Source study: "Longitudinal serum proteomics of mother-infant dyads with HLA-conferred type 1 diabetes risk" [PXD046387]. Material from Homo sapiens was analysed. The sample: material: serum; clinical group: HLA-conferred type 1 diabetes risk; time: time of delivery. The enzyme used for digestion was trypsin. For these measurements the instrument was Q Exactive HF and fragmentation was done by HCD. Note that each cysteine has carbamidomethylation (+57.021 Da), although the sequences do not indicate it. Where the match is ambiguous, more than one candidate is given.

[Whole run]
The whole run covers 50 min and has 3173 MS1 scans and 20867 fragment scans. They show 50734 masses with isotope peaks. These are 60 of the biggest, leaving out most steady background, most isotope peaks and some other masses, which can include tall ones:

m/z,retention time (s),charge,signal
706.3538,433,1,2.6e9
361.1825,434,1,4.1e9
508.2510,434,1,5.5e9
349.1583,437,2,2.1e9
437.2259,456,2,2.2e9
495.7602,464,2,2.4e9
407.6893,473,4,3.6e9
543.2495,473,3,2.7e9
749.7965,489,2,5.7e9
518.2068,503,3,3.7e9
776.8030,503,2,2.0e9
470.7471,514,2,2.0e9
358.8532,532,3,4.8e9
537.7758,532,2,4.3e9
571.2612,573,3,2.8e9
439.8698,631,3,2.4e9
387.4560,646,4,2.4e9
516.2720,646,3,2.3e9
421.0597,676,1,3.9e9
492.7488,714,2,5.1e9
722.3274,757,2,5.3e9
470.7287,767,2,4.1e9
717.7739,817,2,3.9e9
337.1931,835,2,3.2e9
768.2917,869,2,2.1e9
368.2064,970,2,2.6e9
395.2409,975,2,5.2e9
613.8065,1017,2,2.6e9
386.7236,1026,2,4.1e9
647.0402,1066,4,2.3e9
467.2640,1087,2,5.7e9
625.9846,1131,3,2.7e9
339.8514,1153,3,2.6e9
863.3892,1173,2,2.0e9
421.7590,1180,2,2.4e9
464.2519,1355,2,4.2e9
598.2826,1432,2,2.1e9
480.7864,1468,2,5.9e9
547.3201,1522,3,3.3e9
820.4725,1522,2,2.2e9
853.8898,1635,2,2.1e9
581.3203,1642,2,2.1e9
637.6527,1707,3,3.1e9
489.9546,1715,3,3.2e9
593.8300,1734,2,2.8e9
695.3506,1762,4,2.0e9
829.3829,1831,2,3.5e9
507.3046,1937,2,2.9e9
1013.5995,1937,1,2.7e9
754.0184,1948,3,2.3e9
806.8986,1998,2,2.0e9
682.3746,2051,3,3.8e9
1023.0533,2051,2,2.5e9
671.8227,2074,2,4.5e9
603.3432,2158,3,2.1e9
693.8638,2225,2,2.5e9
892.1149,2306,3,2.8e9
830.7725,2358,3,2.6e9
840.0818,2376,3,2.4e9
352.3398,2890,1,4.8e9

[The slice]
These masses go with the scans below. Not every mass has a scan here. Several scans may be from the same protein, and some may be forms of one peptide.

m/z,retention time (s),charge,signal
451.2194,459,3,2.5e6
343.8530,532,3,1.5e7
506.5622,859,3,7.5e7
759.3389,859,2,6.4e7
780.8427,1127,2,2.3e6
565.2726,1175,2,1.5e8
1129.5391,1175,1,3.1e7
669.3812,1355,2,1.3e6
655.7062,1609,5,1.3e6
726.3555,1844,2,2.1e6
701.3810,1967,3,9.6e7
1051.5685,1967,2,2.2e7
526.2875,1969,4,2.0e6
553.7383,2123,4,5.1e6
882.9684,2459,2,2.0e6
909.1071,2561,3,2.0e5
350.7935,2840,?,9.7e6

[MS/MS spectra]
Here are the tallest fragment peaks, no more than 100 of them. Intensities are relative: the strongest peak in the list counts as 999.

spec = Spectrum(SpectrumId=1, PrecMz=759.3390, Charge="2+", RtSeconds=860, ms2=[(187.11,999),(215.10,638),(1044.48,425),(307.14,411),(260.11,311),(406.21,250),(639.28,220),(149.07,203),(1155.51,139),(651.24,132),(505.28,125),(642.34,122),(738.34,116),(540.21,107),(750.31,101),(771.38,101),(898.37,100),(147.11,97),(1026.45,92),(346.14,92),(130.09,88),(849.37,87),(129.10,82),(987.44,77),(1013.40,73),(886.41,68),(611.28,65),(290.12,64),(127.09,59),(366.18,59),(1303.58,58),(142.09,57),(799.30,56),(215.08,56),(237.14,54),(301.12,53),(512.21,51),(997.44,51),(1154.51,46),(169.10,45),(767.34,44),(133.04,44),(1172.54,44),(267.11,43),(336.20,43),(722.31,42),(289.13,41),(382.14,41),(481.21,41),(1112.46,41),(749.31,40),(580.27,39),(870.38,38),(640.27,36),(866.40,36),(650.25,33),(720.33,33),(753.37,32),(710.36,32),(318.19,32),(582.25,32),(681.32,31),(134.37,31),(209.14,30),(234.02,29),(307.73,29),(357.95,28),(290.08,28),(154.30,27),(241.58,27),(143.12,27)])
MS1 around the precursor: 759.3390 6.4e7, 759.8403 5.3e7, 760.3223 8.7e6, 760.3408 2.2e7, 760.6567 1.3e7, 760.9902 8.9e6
Suggested sequence: DVMQGTDEHVVCK (0.99)
From: Immunoglobulin heavy constant mu (IGHM, P01871)
Annotation: 129.10 = y1-H2O+, 130.09 = y1-NH3+, 133.04 = immonium C(cam), 147.11 = y1+, 187.11 = a2+, 209.14 = internal HV-CO, 215.10 = b2+, 237.14 = internal HV, 260.11 = internal MQ, 267.11 = internal EH, 289.13 = y2-H2O+, 290.12 = y2-NH3+, 307.14 = y2+, 336.20 = internal HVV, 346.14 = b3+, 366.18 = internal EHV, 382.14 = internal DEH, 406.21 = y3+, 481.21 = internal DEHV, 505.28 = y4+, 642.34 = y5+, 753.37 = y6-H2O+, 771.38 = y6+, 886.41 = y7+, 987.44 = y8+, 1013.40 = b9+, 1026.45 = y9-H2O+, 1044.48 = y9+, 1112.46 = b10+, 1154.51 = y10-H2O+, 1155.51 = y10-NH3+, 1172.54 = y10+, 1303.58 = y11+

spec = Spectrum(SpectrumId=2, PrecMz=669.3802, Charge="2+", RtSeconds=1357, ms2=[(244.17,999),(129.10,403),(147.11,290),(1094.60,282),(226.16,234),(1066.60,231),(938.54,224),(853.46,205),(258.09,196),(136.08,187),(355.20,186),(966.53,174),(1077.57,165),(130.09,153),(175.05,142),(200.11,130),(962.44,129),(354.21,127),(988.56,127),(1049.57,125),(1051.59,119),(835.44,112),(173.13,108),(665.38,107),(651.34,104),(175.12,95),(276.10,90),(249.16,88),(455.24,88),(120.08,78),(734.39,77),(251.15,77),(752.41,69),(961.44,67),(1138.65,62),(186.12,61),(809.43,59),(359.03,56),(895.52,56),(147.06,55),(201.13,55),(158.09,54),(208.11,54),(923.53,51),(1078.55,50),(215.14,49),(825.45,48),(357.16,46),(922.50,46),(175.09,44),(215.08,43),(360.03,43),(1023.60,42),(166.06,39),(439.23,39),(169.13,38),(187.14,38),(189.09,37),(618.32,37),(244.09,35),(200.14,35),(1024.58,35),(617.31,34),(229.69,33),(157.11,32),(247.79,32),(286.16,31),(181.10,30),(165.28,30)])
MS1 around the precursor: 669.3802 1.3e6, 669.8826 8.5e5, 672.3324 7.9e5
Suggested sequence: [+43.0058]-RPASPISTIQPK (0.80); alternatively anything else (0.20)
From: Complement component C8 gamma chain (C8G, P07360), if the peptide is right
Annotation: 129.10 = y1-H2O+, 130.09 = y1-NH3+, 147.11 = y1+, 173.13 = internal IS-CO, 187.14 = internal TI-CO, 189.09 = internal ST, 200.11 = b1+, 201.13 = internal IS, 215.14 = internal TI, 226.16 = y2-H2O+, 244.17 = y2+, 354.21 = y3-H2O+, 355.20 = y3-NH3+, 455.24 = b4+, 665.38 = b6+, 734.39 = b7-H2O+, 752.41 = b7+, 835.44 = b8-H2O+, 853.46 = b8+, 966.53 = b9+, 1024.58 = y10-NH3+, 1066.60 = a10+, 1077.57 = b10-NH3+, 1094.60 = b10+, 1138.65 = y11+

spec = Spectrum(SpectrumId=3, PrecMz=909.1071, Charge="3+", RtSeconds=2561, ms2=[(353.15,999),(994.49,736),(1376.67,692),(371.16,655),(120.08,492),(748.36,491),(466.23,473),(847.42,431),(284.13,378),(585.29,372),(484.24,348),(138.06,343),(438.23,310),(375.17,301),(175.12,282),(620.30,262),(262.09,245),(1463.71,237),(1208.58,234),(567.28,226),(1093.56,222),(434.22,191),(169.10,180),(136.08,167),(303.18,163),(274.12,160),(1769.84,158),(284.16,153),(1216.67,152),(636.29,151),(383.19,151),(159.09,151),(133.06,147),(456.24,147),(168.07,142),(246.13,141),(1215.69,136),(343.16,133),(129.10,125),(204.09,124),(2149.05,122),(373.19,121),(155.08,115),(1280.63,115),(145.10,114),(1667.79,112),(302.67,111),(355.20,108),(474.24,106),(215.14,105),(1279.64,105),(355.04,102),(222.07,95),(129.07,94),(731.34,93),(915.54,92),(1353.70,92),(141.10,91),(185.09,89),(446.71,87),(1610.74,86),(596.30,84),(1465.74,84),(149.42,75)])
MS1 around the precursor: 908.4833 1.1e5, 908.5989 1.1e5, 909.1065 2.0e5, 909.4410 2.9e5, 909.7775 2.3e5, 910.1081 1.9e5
Suggested sequence: [-18.0106]-ESATITCLVTGFSPADVFVQWMQR (0.75); alternatively anything else (0.25)
From: Immunoglobulin heavy constant mu (IGHM, P01871) (or a close relative), if the peptide is right
Annotation: 120.08 = immonium F, 141.10 = internal PA-CO, 159.09 = immonium W, 169.10 = internal PA, 175.12 = y1+, 185.09 = internal SP, 215.14 = internal TI, 246.13 = internal CL-CO, 262.09 = internal TC, 274.12 = internal CL, 284.13 = internal PAD, 303.18 = y2+, 343.16 = a4+, 353.15 = b4-H2O+, 371.16 = b4+, 373.19 = internal CLV, 375.17 = internal ITC, 383.19 = internal PADV, 434.22 = y3+, 466.23 = b5-H2O+, 474.24 = internal TCLV, 484.24 = b5+, 567.28 = b6-H2O+, 585.29 = b6+, 620.30 = y4+, 748.36 = y5+, 847.42 = y6+, 994.49 = y7+, 1093.56 = y8+, 1208.58 = y9+, 1279.64 = y10+, 1376.67 = y11+, 1463.71 = y12+, 1667.79 = y14+

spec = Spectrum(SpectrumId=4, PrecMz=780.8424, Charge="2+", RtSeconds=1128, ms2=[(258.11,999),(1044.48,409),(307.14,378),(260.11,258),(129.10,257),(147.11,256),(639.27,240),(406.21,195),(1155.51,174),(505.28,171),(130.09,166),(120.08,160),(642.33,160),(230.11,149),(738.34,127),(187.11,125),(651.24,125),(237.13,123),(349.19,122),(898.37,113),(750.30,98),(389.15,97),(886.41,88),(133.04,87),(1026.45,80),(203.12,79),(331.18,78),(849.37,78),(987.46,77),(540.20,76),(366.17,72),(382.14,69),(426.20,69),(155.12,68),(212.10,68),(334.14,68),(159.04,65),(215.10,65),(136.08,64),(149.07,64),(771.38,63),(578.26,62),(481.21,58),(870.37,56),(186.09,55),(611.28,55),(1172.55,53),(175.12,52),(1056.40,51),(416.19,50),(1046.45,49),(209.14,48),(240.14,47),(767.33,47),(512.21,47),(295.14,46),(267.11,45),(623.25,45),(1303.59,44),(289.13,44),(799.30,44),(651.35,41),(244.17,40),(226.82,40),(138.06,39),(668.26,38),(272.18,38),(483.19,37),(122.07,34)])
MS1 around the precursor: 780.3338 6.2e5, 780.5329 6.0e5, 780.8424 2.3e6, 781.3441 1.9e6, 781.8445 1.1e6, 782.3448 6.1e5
Against scan 1, the neutral mass is about 43.01 Da heavier. Shared peaks include that scan's y4+, y5+, y6+, y7+, y8+, y9+, y10+ and y11+. Shifted by that mass: that scan's b2+ to 258.11, b3+ to 389.15, b9+ to 1056.40.
Suggested sequence: [+43.0058]-DVMQGTDEHVVCK (0.90)
From: Immunoglobulin heavy constant mu (IGHM, P01871)
Annotation: 129.10 = y1-H2O+, 130.09 = y1-NH3+, 133.04 = immonium C(cam), 147.11 = y1+, 159.04 = b1+, 186.09 = internal QG, 209.14 = internal HV-CO, 230.11 = a2+, 237.13 = internal HV, 258.11 = b2+, 260.11 = internal MQ, 267.11 = internal EH, 307.14 = y2+, 366.17 = internal EHV, 382.14 = internal DEH, 389.15 = b3+, 406.21 = y3+, 481.21 = internal DEHV, 505.28 = y4+, 578.26 = y10-NH3++, 642.33 = y5+, 771.38 = y6+, 886.41 = y7+, 987.46 = y8+, 1026.45 = y9-H2O+, 1044.48 = y9+, 1056.40 = b9+, 1155.51 = y10-NH3+, 1172.55 = y10+, 1303.59 = y11+

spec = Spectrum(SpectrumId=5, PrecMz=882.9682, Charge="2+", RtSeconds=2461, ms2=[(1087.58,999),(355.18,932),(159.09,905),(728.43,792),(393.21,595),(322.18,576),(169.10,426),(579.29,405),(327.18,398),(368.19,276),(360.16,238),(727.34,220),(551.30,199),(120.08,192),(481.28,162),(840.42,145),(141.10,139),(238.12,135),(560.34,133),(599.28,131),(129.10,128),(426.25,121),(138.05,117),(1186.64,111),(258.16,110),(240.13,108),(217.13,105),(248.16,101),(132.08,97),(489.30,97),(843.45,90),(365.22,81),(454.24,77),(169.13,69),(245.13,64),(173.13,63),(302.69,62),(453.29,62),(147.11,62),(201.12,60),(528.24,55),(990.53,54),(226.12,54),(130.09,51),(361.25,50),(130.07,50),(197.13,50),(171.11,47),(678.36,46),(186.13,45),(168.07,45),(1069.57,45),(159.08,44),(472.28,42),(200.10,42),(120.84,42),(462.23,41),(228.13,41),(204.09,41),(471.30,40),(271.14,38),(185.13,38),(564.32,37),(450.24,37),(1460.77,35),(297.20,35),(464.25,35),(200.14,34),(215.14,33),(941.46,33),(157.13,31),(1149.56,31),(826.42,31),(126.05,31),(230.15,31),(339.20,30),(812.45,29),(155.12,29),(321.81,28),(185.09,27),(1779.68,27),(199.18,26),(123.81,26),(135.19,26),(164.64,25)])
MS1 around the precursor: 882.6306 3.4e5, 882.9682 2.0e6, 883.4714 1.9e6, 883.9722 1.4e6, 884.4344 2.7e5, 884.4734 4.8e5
Suggested sequence: [-18.0106]-EIPAWVPFDPAAQITK (0.75); alternatively anything else (0.25)
From: Zinc-alpha-2-glycoprotein (AZGP1, P25311), if the peptide is right
Annotation: 120.08 = immonium F, 129.10 = y1-H2O+, 130.09 = y1-NH3+, 141.10 = internal PA-CO, 147.11 = y1+, 159.09 = immonium W, 169.10 = internal PA, 197.13 = a2+, 200.10 = internal AQ, 215.14 = internal IT, 217.13 = internal PF-CO, 230.15 = y2-H2O+, 240.13 = internal PAA, 245.13 = internal PF, 248.16 = y2+, 271.14 = internal AAQ, 322.18 = b3+, 355.18 = internal PAW, 360.16 = internal PFD, 361.25 = y3+, 365.22 = a4+, 368.19 = internal PAAQ, 393.21 = b4+, 454.24 = internal PAWV, 471.30 = y4-H2O+, 472.28 = y4-NH3+, 481.28 = internal PAAQI, 489.30 = y4+, 528.24 = internal PFDPA, 551.30 = a5+, 560.34 = y5+, 579.29 = b5+, 678.36 = b6+, 728.43 = y7+, 843.45 = y8+, 990.53 = y9+, 1069.57 = y10-H2O+, 1087.58 = y10+, 1186.64 = y11+

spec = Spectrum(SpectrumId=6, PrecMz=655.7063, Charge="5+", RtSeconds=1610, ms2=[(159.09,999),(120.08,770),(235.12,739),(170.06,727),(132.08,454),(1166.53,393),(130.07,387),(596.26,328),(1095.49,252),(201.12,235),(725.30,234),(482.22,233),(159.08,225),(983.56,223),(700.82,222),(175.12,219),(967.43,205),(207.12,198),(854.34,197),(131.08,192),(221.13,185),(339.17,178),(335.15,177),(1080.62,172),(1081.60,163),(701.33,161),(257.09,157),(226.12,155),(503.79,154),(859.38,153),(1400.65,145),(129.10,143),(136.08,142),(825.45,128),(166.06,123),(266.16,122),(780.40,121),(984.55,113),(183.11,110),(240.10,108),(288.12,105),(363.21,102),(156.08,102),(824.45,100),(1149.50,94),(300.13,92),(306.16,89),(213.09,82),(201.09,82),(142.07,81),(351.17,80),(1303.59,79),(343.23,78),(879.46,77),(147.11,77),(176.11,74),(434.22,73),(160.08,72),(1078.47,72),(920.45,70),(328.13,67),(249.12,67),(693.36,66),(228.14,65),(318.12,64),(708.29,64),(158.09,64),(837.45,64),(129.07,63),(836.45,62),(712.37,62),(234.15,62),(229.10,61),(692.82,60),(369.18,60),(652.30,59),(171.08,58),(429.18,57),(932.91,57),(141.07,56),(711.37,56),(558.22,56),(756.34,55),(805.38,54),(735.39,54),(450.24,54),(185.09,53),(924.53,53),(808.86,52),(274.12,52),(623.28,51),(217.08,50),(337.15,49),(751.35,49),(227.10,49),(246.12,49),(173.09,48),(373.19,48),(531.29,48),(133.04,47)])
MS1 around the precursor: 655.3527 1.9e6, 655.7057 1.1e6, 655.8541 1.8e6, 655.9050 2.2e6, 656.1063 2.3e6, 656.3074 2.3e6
Suggested sequence: WSAETPHKPQFTFTSEPHAQLEENFCR (0.99)
From: Hepatocyte growth factor-like protein (MST1, P26927)
Annotation: 120.08 = immonium F, 133.04 = immonium C(cam), 158.09 = y1-NH3+, 159.09 = immonium W, 175.12 = y1+, 246.12 = a2+, 274.12 = b2+, 288.12 = internal SAE, 306.16 = internal PHA, 318.12 = y2-NH3+, 335.15 = y2+, 363.21 = internal PHK, 373.19 = internal PQF, 434.22 = internal PHAQ, 482.22 = y3+, 596.26 = y4+, 652.30 = y10++, 700.82 = y11++, 708.29 = y5-NH3+, 725.30 = y5+, 735.39 = internal PHKPQF, 756.34 = y12-H2O++, 808.86 = y13++, 854.34 = y6+, 859.38 = y14++, 932.91 = y15++, 967.43 = y7+, 1078.47 = y8-NH3+, 1095.49 = y8+, 1149.50 = y9-NH3+, 1166.53 = y9+, 1303.59 = y10+, 1400.65 = y11+

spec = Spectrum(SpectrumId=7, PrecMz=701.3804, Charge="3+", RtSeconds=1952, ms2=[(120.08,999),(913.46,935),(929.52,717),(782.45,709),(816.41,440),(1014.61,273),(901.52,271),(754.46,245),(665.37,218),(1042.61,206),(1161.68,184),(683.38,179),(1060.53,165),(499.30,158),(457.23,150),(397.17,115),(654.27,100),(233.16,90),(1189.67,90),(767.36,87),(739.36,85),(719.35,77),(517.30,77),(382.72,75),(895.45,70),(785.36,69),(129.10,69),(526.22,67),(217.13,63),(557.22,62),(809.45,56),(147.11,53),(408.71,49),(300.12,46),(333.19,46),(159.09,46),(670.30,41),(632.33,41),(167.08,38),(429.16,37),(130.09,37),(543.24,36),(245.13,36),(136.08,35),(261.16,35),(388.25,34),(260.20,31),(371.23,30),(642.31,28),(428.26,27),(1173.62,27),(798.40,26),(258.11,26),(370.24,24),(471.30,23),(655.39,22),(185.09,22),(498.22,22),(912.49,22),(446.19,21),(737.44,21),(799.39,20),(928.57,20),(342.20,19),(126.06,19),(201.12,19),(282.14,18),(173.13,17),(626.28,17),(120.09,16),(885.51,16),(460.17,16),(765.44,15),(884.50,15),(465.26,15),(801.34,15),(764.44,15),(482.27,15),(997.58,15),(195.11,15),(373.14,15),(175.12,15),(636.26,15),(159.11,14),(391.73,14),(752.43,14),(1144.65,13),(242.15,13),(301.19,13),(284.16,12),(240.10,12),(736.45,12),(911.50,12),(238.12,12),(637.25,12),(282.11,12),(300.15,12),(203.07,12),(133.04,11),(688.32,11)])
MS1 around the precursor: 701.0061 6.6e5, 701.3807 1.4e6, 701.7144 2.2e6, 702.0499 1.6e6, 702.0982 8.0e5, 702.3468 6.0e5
Suggested sequence: RTVAAPSVFIFPPSDEQLK (0.99)
From: Immunoglobulin kappa constant (IGKC, P01834)
Annotation: 120.08 = immonium F, 129.10 = y1-H2O+, 130.09 = y1-NH3+, 147.11 = y1+, 167.08 = internal PS-H2O, 173.13 = internal TV-CO, 185.09 = internal PS, 195.11 = internal PP, 201.12 = internal TV, 203.07 = internal SD, 217.13 = internal FP-CO, 233.16 = internal FI-CO, 240.10 = internal EQ-H2O, 242.15 = internal QL, 245.13 = internal FP, 258.11 = internal EQ, 260.20 = y2+, 261.16 = internal FI, 282.11 = internal PSD-H2O, 282.14 = internal PPS, 284.16 = internal PSV, 300.12 = internal PSD, 333.19 = b7-H2O++, 342.20 = b7++, 370.24 = y3-H2O+, 371.23 = y3-NH3+, 373.14 = internal DEQ, 382.72 = b8-H2O++, 388.25 = y3+, 391.73 = b8++, 397.17 = internal PPSD, 408.71 = y7++, 428.26 = b4+, 429.16 = internal PSDE, 457.23 = y8++, 460.17 = internal SDEQ, 465.26 = b9++, 471.30 = a5+, 482.27 = b5-NH3+, 499.30 = b5+, 517.30 = y4+, 526.22 = internal PPSDE, 557.22 = internal PSDEQ, 632.33 = y5+, 654.27 = internal PPSDEQ, 655.39 = a7+, 665.37 = b7-H2O+, 670.30 = internal PSDEQL, 683.38 = b7+, 719.35 = y6+, 754.46 = a8+, 764.44 = b8-H2O+, 782.45 = b8+, 798.40 = y7-H2O+, 799.39 = y7-NH3+, 816.41 = y7+, 895.45 = y8-H2O+, 901.52 = a9+, 912.49 = b9-NH3+, 913.46 = y8+, 929.52 = b9+, 1014.61 = a10+, 1042.61 = b10+, 1060.53 = y9+, 1161.68 = a11+, 1173.62 = y10+, 1189.67 = b11+

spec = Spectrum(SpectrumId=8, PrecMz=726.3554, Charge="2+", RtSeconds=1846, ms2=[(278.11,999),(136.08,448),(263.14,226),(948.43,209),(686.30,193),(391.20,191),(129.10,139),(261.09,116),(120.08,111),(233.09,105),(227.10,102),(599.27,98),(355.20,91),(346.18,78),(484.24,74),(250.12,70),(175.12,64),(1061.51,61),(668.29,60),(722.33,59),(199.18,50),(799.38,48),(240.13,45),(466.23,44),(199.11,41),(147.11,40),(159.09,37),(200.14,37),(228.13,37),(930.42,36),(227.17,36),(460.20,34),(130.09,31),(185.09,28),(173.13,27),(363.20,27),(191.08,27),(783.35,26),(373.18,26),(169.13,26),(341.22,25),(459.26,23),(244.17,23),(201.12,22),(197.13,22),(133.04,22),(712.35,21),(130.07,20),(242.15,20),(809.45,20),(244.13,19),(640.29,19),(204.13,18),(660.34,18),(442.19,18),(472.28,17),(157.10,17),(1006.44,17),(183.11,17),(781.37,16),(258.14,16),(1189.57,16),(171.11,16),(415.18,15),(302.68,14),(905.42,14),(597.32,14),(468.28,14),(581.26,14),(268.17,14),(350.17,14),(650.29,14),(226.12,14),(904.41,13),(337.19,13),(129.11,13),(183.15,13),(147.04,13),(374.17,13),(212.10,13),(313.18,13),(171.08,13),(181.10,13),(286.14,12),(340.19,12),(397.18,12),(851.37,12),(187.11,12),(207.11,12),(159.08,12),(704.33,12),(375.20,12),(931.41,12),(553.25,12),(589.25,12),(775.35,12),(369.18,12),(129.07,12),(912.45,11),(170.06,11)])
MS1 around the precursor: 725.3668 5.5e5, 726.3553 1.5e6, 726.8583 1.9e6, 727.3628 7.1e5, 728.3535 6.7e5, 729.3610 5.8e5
Suggested sequence: YNILPEKEDSPF (0.99)
From: Pregnancy zone protein (PZP, P20742)
Annotation: 120.08 = immonium F, 136.08 = immonium Y, 157.10 = internal SP-CO, 185.09 = internal SP, 199.11 = internal PE-CO, 199.18 = internal IL-CO, 200.14 = internal NI-CO, 227.10 = internal PE, 227.17 = internal IL, 228.13 = internal NI, 240.13 = internal EK-H2O, 250.12 = a2+, 258.14 = internal EK, 261.09 = b2-NH3+, 263.14 = y2+, 278.11 = b2+, 337.19 = internal PEK-H2O, 341.22 = internal NIL, 350.17 = y3+, 355.20 = internal PEK, 363.20 = a3+, 374.17 = b3-NH3+, 391.20 = b3+, 468.28 = internal LPEK, 484.24 = internal PEKE, 599.27 = internal PEKED, 686.30 = internal PEKEDS, 704.33 = y6-H2O+, 722.33 = y6+, 851.37 = y7+, 930.42 = y8-H2O+, 931.41 = y8-NH3+, 948.43 = y8+, 1061.51 = y9+, 1189.57 = b10+

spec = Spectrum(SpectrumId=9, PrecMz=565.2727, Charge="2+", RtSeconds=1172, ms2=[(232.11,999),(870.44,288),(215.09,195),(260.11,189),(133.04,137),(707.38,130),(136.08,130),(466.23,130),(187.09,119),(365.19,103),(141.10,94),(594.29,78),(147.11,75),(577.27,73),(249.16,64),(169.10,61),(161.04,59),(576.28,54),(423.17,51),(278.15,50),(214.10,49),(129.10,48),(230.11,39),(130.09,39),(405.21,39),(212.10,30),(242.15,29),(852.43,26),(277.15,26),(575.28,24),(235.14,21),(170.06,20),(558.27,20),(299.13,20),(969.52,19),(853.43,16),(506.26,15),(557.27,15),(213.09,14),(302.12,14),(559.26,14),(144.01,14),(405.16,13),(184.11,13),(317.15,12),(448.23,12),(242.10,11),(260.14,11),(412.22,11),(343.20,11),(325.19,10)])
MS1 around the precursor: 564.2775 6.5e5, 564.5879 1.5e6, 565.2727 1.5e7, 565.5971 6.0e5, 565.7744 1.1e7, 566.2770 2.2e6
Suggested sequence: CVYLQTSMK (0.99)
From: Pregnancy zone protein (PZP, P20742)
Annotation: 129.10 = y1-H2O+, 130.09 = y1-NH3+, 133.04 = a1+, 136.08 = immonium Y, 147.11 = y1+, 212.10 = internal QT-H2O, 230.11 = internal QT, 232.11 = a2+, 242.10 = b2-H2O+, 242.15 = internal LQ, 249.16 = internal YL-CO, 260.11 = b2+, 277.15 = internal YL, 278.15 = y2+, 299.13 = internal QTS-H2O, 317.15 = internal QTS, 325.19 = internal LQT-H2O, 343.20 = internal LQT, 365.19 = y3+, 405.16 = b3-H2O+, 405.21 = internal YLQ, 423.17 = b3+, 466.23 = y4+, 506.26 = internal YLQT, 576.28 = y5-H2O+, 577.27 = y5-NH3+, 594.29 = y5+, 707.38 = y6+, 852.43 = y7-H2O+, 870.44 = y7+, 969.52 = y8+

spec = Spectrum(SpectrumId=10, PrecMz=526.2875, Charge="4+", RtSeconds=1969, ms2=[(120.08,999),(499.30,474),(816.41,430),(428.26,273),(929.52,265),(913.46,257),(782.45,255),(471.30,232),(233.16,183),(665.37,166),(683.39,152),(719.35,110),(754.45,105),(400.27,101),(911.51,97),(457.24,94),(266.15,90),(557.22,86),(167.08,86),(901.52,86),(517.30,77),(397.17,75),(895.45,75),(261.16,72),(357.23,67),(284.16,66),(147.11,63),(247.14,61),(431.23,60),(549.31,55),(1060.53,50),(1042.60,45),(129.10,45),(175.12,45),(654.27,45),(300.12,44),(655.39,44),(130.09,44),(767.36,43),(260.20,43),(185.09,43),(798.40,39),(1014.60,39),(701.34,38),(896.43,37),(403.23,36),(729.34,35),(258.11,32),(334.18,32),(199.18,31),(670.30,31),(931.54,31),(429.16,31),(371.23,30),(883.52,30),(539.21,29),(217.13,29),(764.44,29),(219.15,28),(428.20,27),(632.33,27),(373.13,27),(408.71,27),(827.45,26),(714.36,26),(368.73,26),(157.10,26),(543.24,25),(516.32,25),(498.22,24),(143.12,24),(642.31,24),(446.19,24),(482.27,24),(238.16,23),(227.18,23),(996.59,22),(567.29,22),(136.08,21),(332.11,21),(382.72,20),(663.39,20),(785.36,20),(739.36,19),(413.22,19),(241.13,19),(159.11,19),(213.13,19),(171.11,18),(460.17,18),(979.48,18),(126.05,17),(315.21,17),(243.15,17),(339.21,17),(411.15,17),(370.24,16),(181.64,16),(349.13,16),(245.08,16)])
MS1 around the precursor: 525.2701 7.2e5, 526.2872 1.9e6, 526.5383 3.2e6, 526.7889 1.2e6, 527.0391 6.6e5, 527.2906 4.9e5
The same neutral mass as scan 7, in a different charge state and at about the same time. The peaks in common include scan 7's y4+, y5+, y6+, y7+, y7++, y8+, y8++ and y9+.
Suggested sequence: RTVAAPSVFIFPPSDEQLK (0.99)
From: Immunoglobulin kappa constant (IGKC, P01834)
Annotation: 120.08 = immonium F, 129.10 = y1-H2O+, 130.09 = y1-NH3+, 143.12 = internal VA-CO, 147.11 = y1+, 157.10 = internal PS-CO, 167.08 = internal PS-H2O, 171.11 = internal VA, 185.09 = internal PS, 219.15 = internal VF-CO, 233.16 = internal FI-CO, 241.13 = b2-NH3+, 245.08 = internal DE, 247.14 = internal VF, 258.11 = internal EQ, 260.20 = y2+, 261.16 = internal FI, 266.15 = internal PSV-H2O, 284.16 = internal PSV, 300.12 = internal PSD, 332.11 = internal SDE, 334.18 = internal SVF, 339.21 = b3-H2O+, 357.23 = b3+, 370.24 = y3-H2O+, 371.23 = y3-NH3+, 373.13 = internal DEQ, 382.72 = b8-H2O++, 397.17 = internal PPSD, 400.27 = a4+, 408.71 = y7++, 428.26 = b4+, 429.16 = internal PSDE, 431.23 = internal PSVF, 457.24 = y8++, 460.17 = internal SDEQ, 471.30 = a5+, 482.27 = b5-NH3+, 499.30 = b5+, 517.30 = y4+, 557.22 = internal PSDEQ, 632.33 = y5+, 654.27 = internal PPSDEQ, 655.39 = a7+, 665.37 = b7-H2O+, 670.30 = internal PSDEQL, 683.39 = b7+, 701.34 = y6-H2O+, 719.35 = y6+, 754.45 = a8+, 764.44 = b8-H2O+, 782.45 = b8+, 798.40 = y7-H2O+, 816.41 = y7+, 895.45 = y8-H2O+, 896.43 = y8-NH3+, 901.52 = a9+, 911.51 = b9-H2O+, 913.46 = y8+, 929.52 = b9+, 1014.60 = a10+, 1042.60 = b10+, 1060.53 = y9+

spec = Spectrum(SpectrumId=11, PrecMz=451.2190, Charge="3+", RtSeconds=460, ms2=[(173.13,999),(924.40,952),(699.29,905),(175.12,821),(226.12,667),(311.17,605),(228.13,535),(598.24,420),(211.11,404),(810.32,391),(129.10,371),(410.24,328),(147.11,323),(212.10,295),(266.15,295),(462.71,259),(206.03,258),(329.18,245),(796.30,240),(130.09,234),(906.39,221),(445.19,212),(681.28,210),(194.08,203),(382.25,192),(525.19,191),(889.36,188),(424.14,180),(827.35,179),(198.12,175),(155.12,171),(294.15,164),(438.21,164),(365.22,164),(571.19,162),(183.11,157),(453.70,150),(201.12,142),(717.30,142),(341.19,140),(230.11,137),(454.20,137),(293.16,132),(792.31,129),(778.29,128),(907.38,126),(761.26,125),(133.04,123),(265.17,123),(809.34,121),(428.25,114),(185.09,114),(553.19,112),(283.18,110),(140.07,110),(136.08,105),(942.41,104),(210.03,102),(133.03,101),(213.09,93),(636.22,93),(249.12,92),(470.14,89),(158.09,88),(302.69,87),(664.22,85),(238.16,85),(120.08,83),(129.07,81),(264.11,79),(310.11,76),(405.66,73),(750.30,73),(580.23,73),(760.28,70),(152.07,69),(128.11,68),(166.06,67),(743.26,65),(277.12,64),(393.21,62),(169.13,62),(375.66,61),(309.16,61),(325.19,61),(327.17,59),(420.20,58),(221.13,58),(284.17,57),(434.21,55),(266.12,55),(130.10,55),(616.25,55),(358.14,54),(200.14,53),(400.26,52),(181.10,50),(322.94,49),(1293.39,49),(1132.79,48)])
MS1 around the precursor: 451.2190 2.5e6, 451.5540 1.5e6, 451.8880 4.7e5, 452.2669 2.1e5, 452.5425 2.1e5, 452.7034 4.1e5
Suggested sequence: unidentified

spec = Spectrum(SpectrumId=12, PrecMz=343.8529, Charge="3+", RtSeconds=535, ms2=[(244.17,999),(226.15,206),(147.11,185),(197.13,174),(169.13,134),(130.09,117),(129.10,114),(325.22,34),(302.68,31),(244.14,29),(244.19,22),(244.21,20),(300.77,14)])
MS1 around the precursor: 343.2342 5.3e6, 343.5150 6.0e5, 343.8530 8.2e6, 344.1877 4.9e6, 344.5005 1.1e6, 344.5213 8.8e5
Suggested sequence: KPPDSYPPK selected as M+1 (0.55); alternatively anything else (0.45)
From: Disintegrin and metalloproteinase domain-containing protein 12 (ADAM12, O43184), if the peptide is right
Annotation: 129.10 = y1-H2O+, 130.09 = y1-NH3+, 147.11 = y1+, 226.15 = b2+, 244.17 = y2+

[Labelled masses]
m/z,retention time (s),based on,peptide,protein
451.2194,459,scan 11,no label,-
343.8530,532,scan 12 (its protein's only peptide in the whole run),KPPDSYPPK selected as M+1 (uncertain),"ADAM12, if the peptide is right (rests on one peptide)"
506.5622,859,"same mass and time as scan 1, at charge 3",DVMQGTDEHVVCK,IGHM
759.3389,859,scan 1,DVMQGTDEHVVCK,IGHM
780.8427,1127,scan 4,[+43.0058]-DVMQGTDEHVVCK,IGHM
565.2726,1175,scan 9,CVYLQTSMK,PZP
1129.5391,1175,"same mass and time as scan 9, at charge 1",CVYLQTSMK,PZP
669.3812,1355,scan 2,[+43.0058]-RPASPISTIQPK (uncertain),"C8G, if the peptide is right"
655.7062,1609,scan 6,WSAETPHKPQFTFTSEPHAQLEENFCR,MST1
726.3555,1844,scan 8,YNILPEKEDSPF,PZP
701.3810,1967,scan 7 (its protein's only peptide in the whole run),RTVAAPSVFIFPPSDEQLK,IGKC (rests on one peptide)
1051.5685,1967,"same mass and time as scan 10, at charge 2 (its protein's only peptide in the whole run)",RTVAAPSVFIFPPSDEQLK,IGKC (rests on one peptide)
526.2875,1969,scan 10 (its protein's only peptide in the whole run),RTVAAPSVFIFPPSDEQLK,IGKC (rests on one peptide)
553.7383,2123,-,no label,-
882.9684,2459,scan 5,[-18.0106]-EIPAWVPFDPAAQITK (uncertain),"AZGP1, if the peptide is right"
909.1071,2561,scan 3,[-18.0106]-ESATITCLVTGFSPADVFVQWMQR (uncertain),"IGHM (or a close relative), if the peptide is right"
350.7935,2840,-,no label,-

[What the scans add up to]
- Scans 8 and 9: 2 peptides of Pregnancy zone protein (PZP, P20742). These scans cover residues 1327-1347 of its 1482 residues.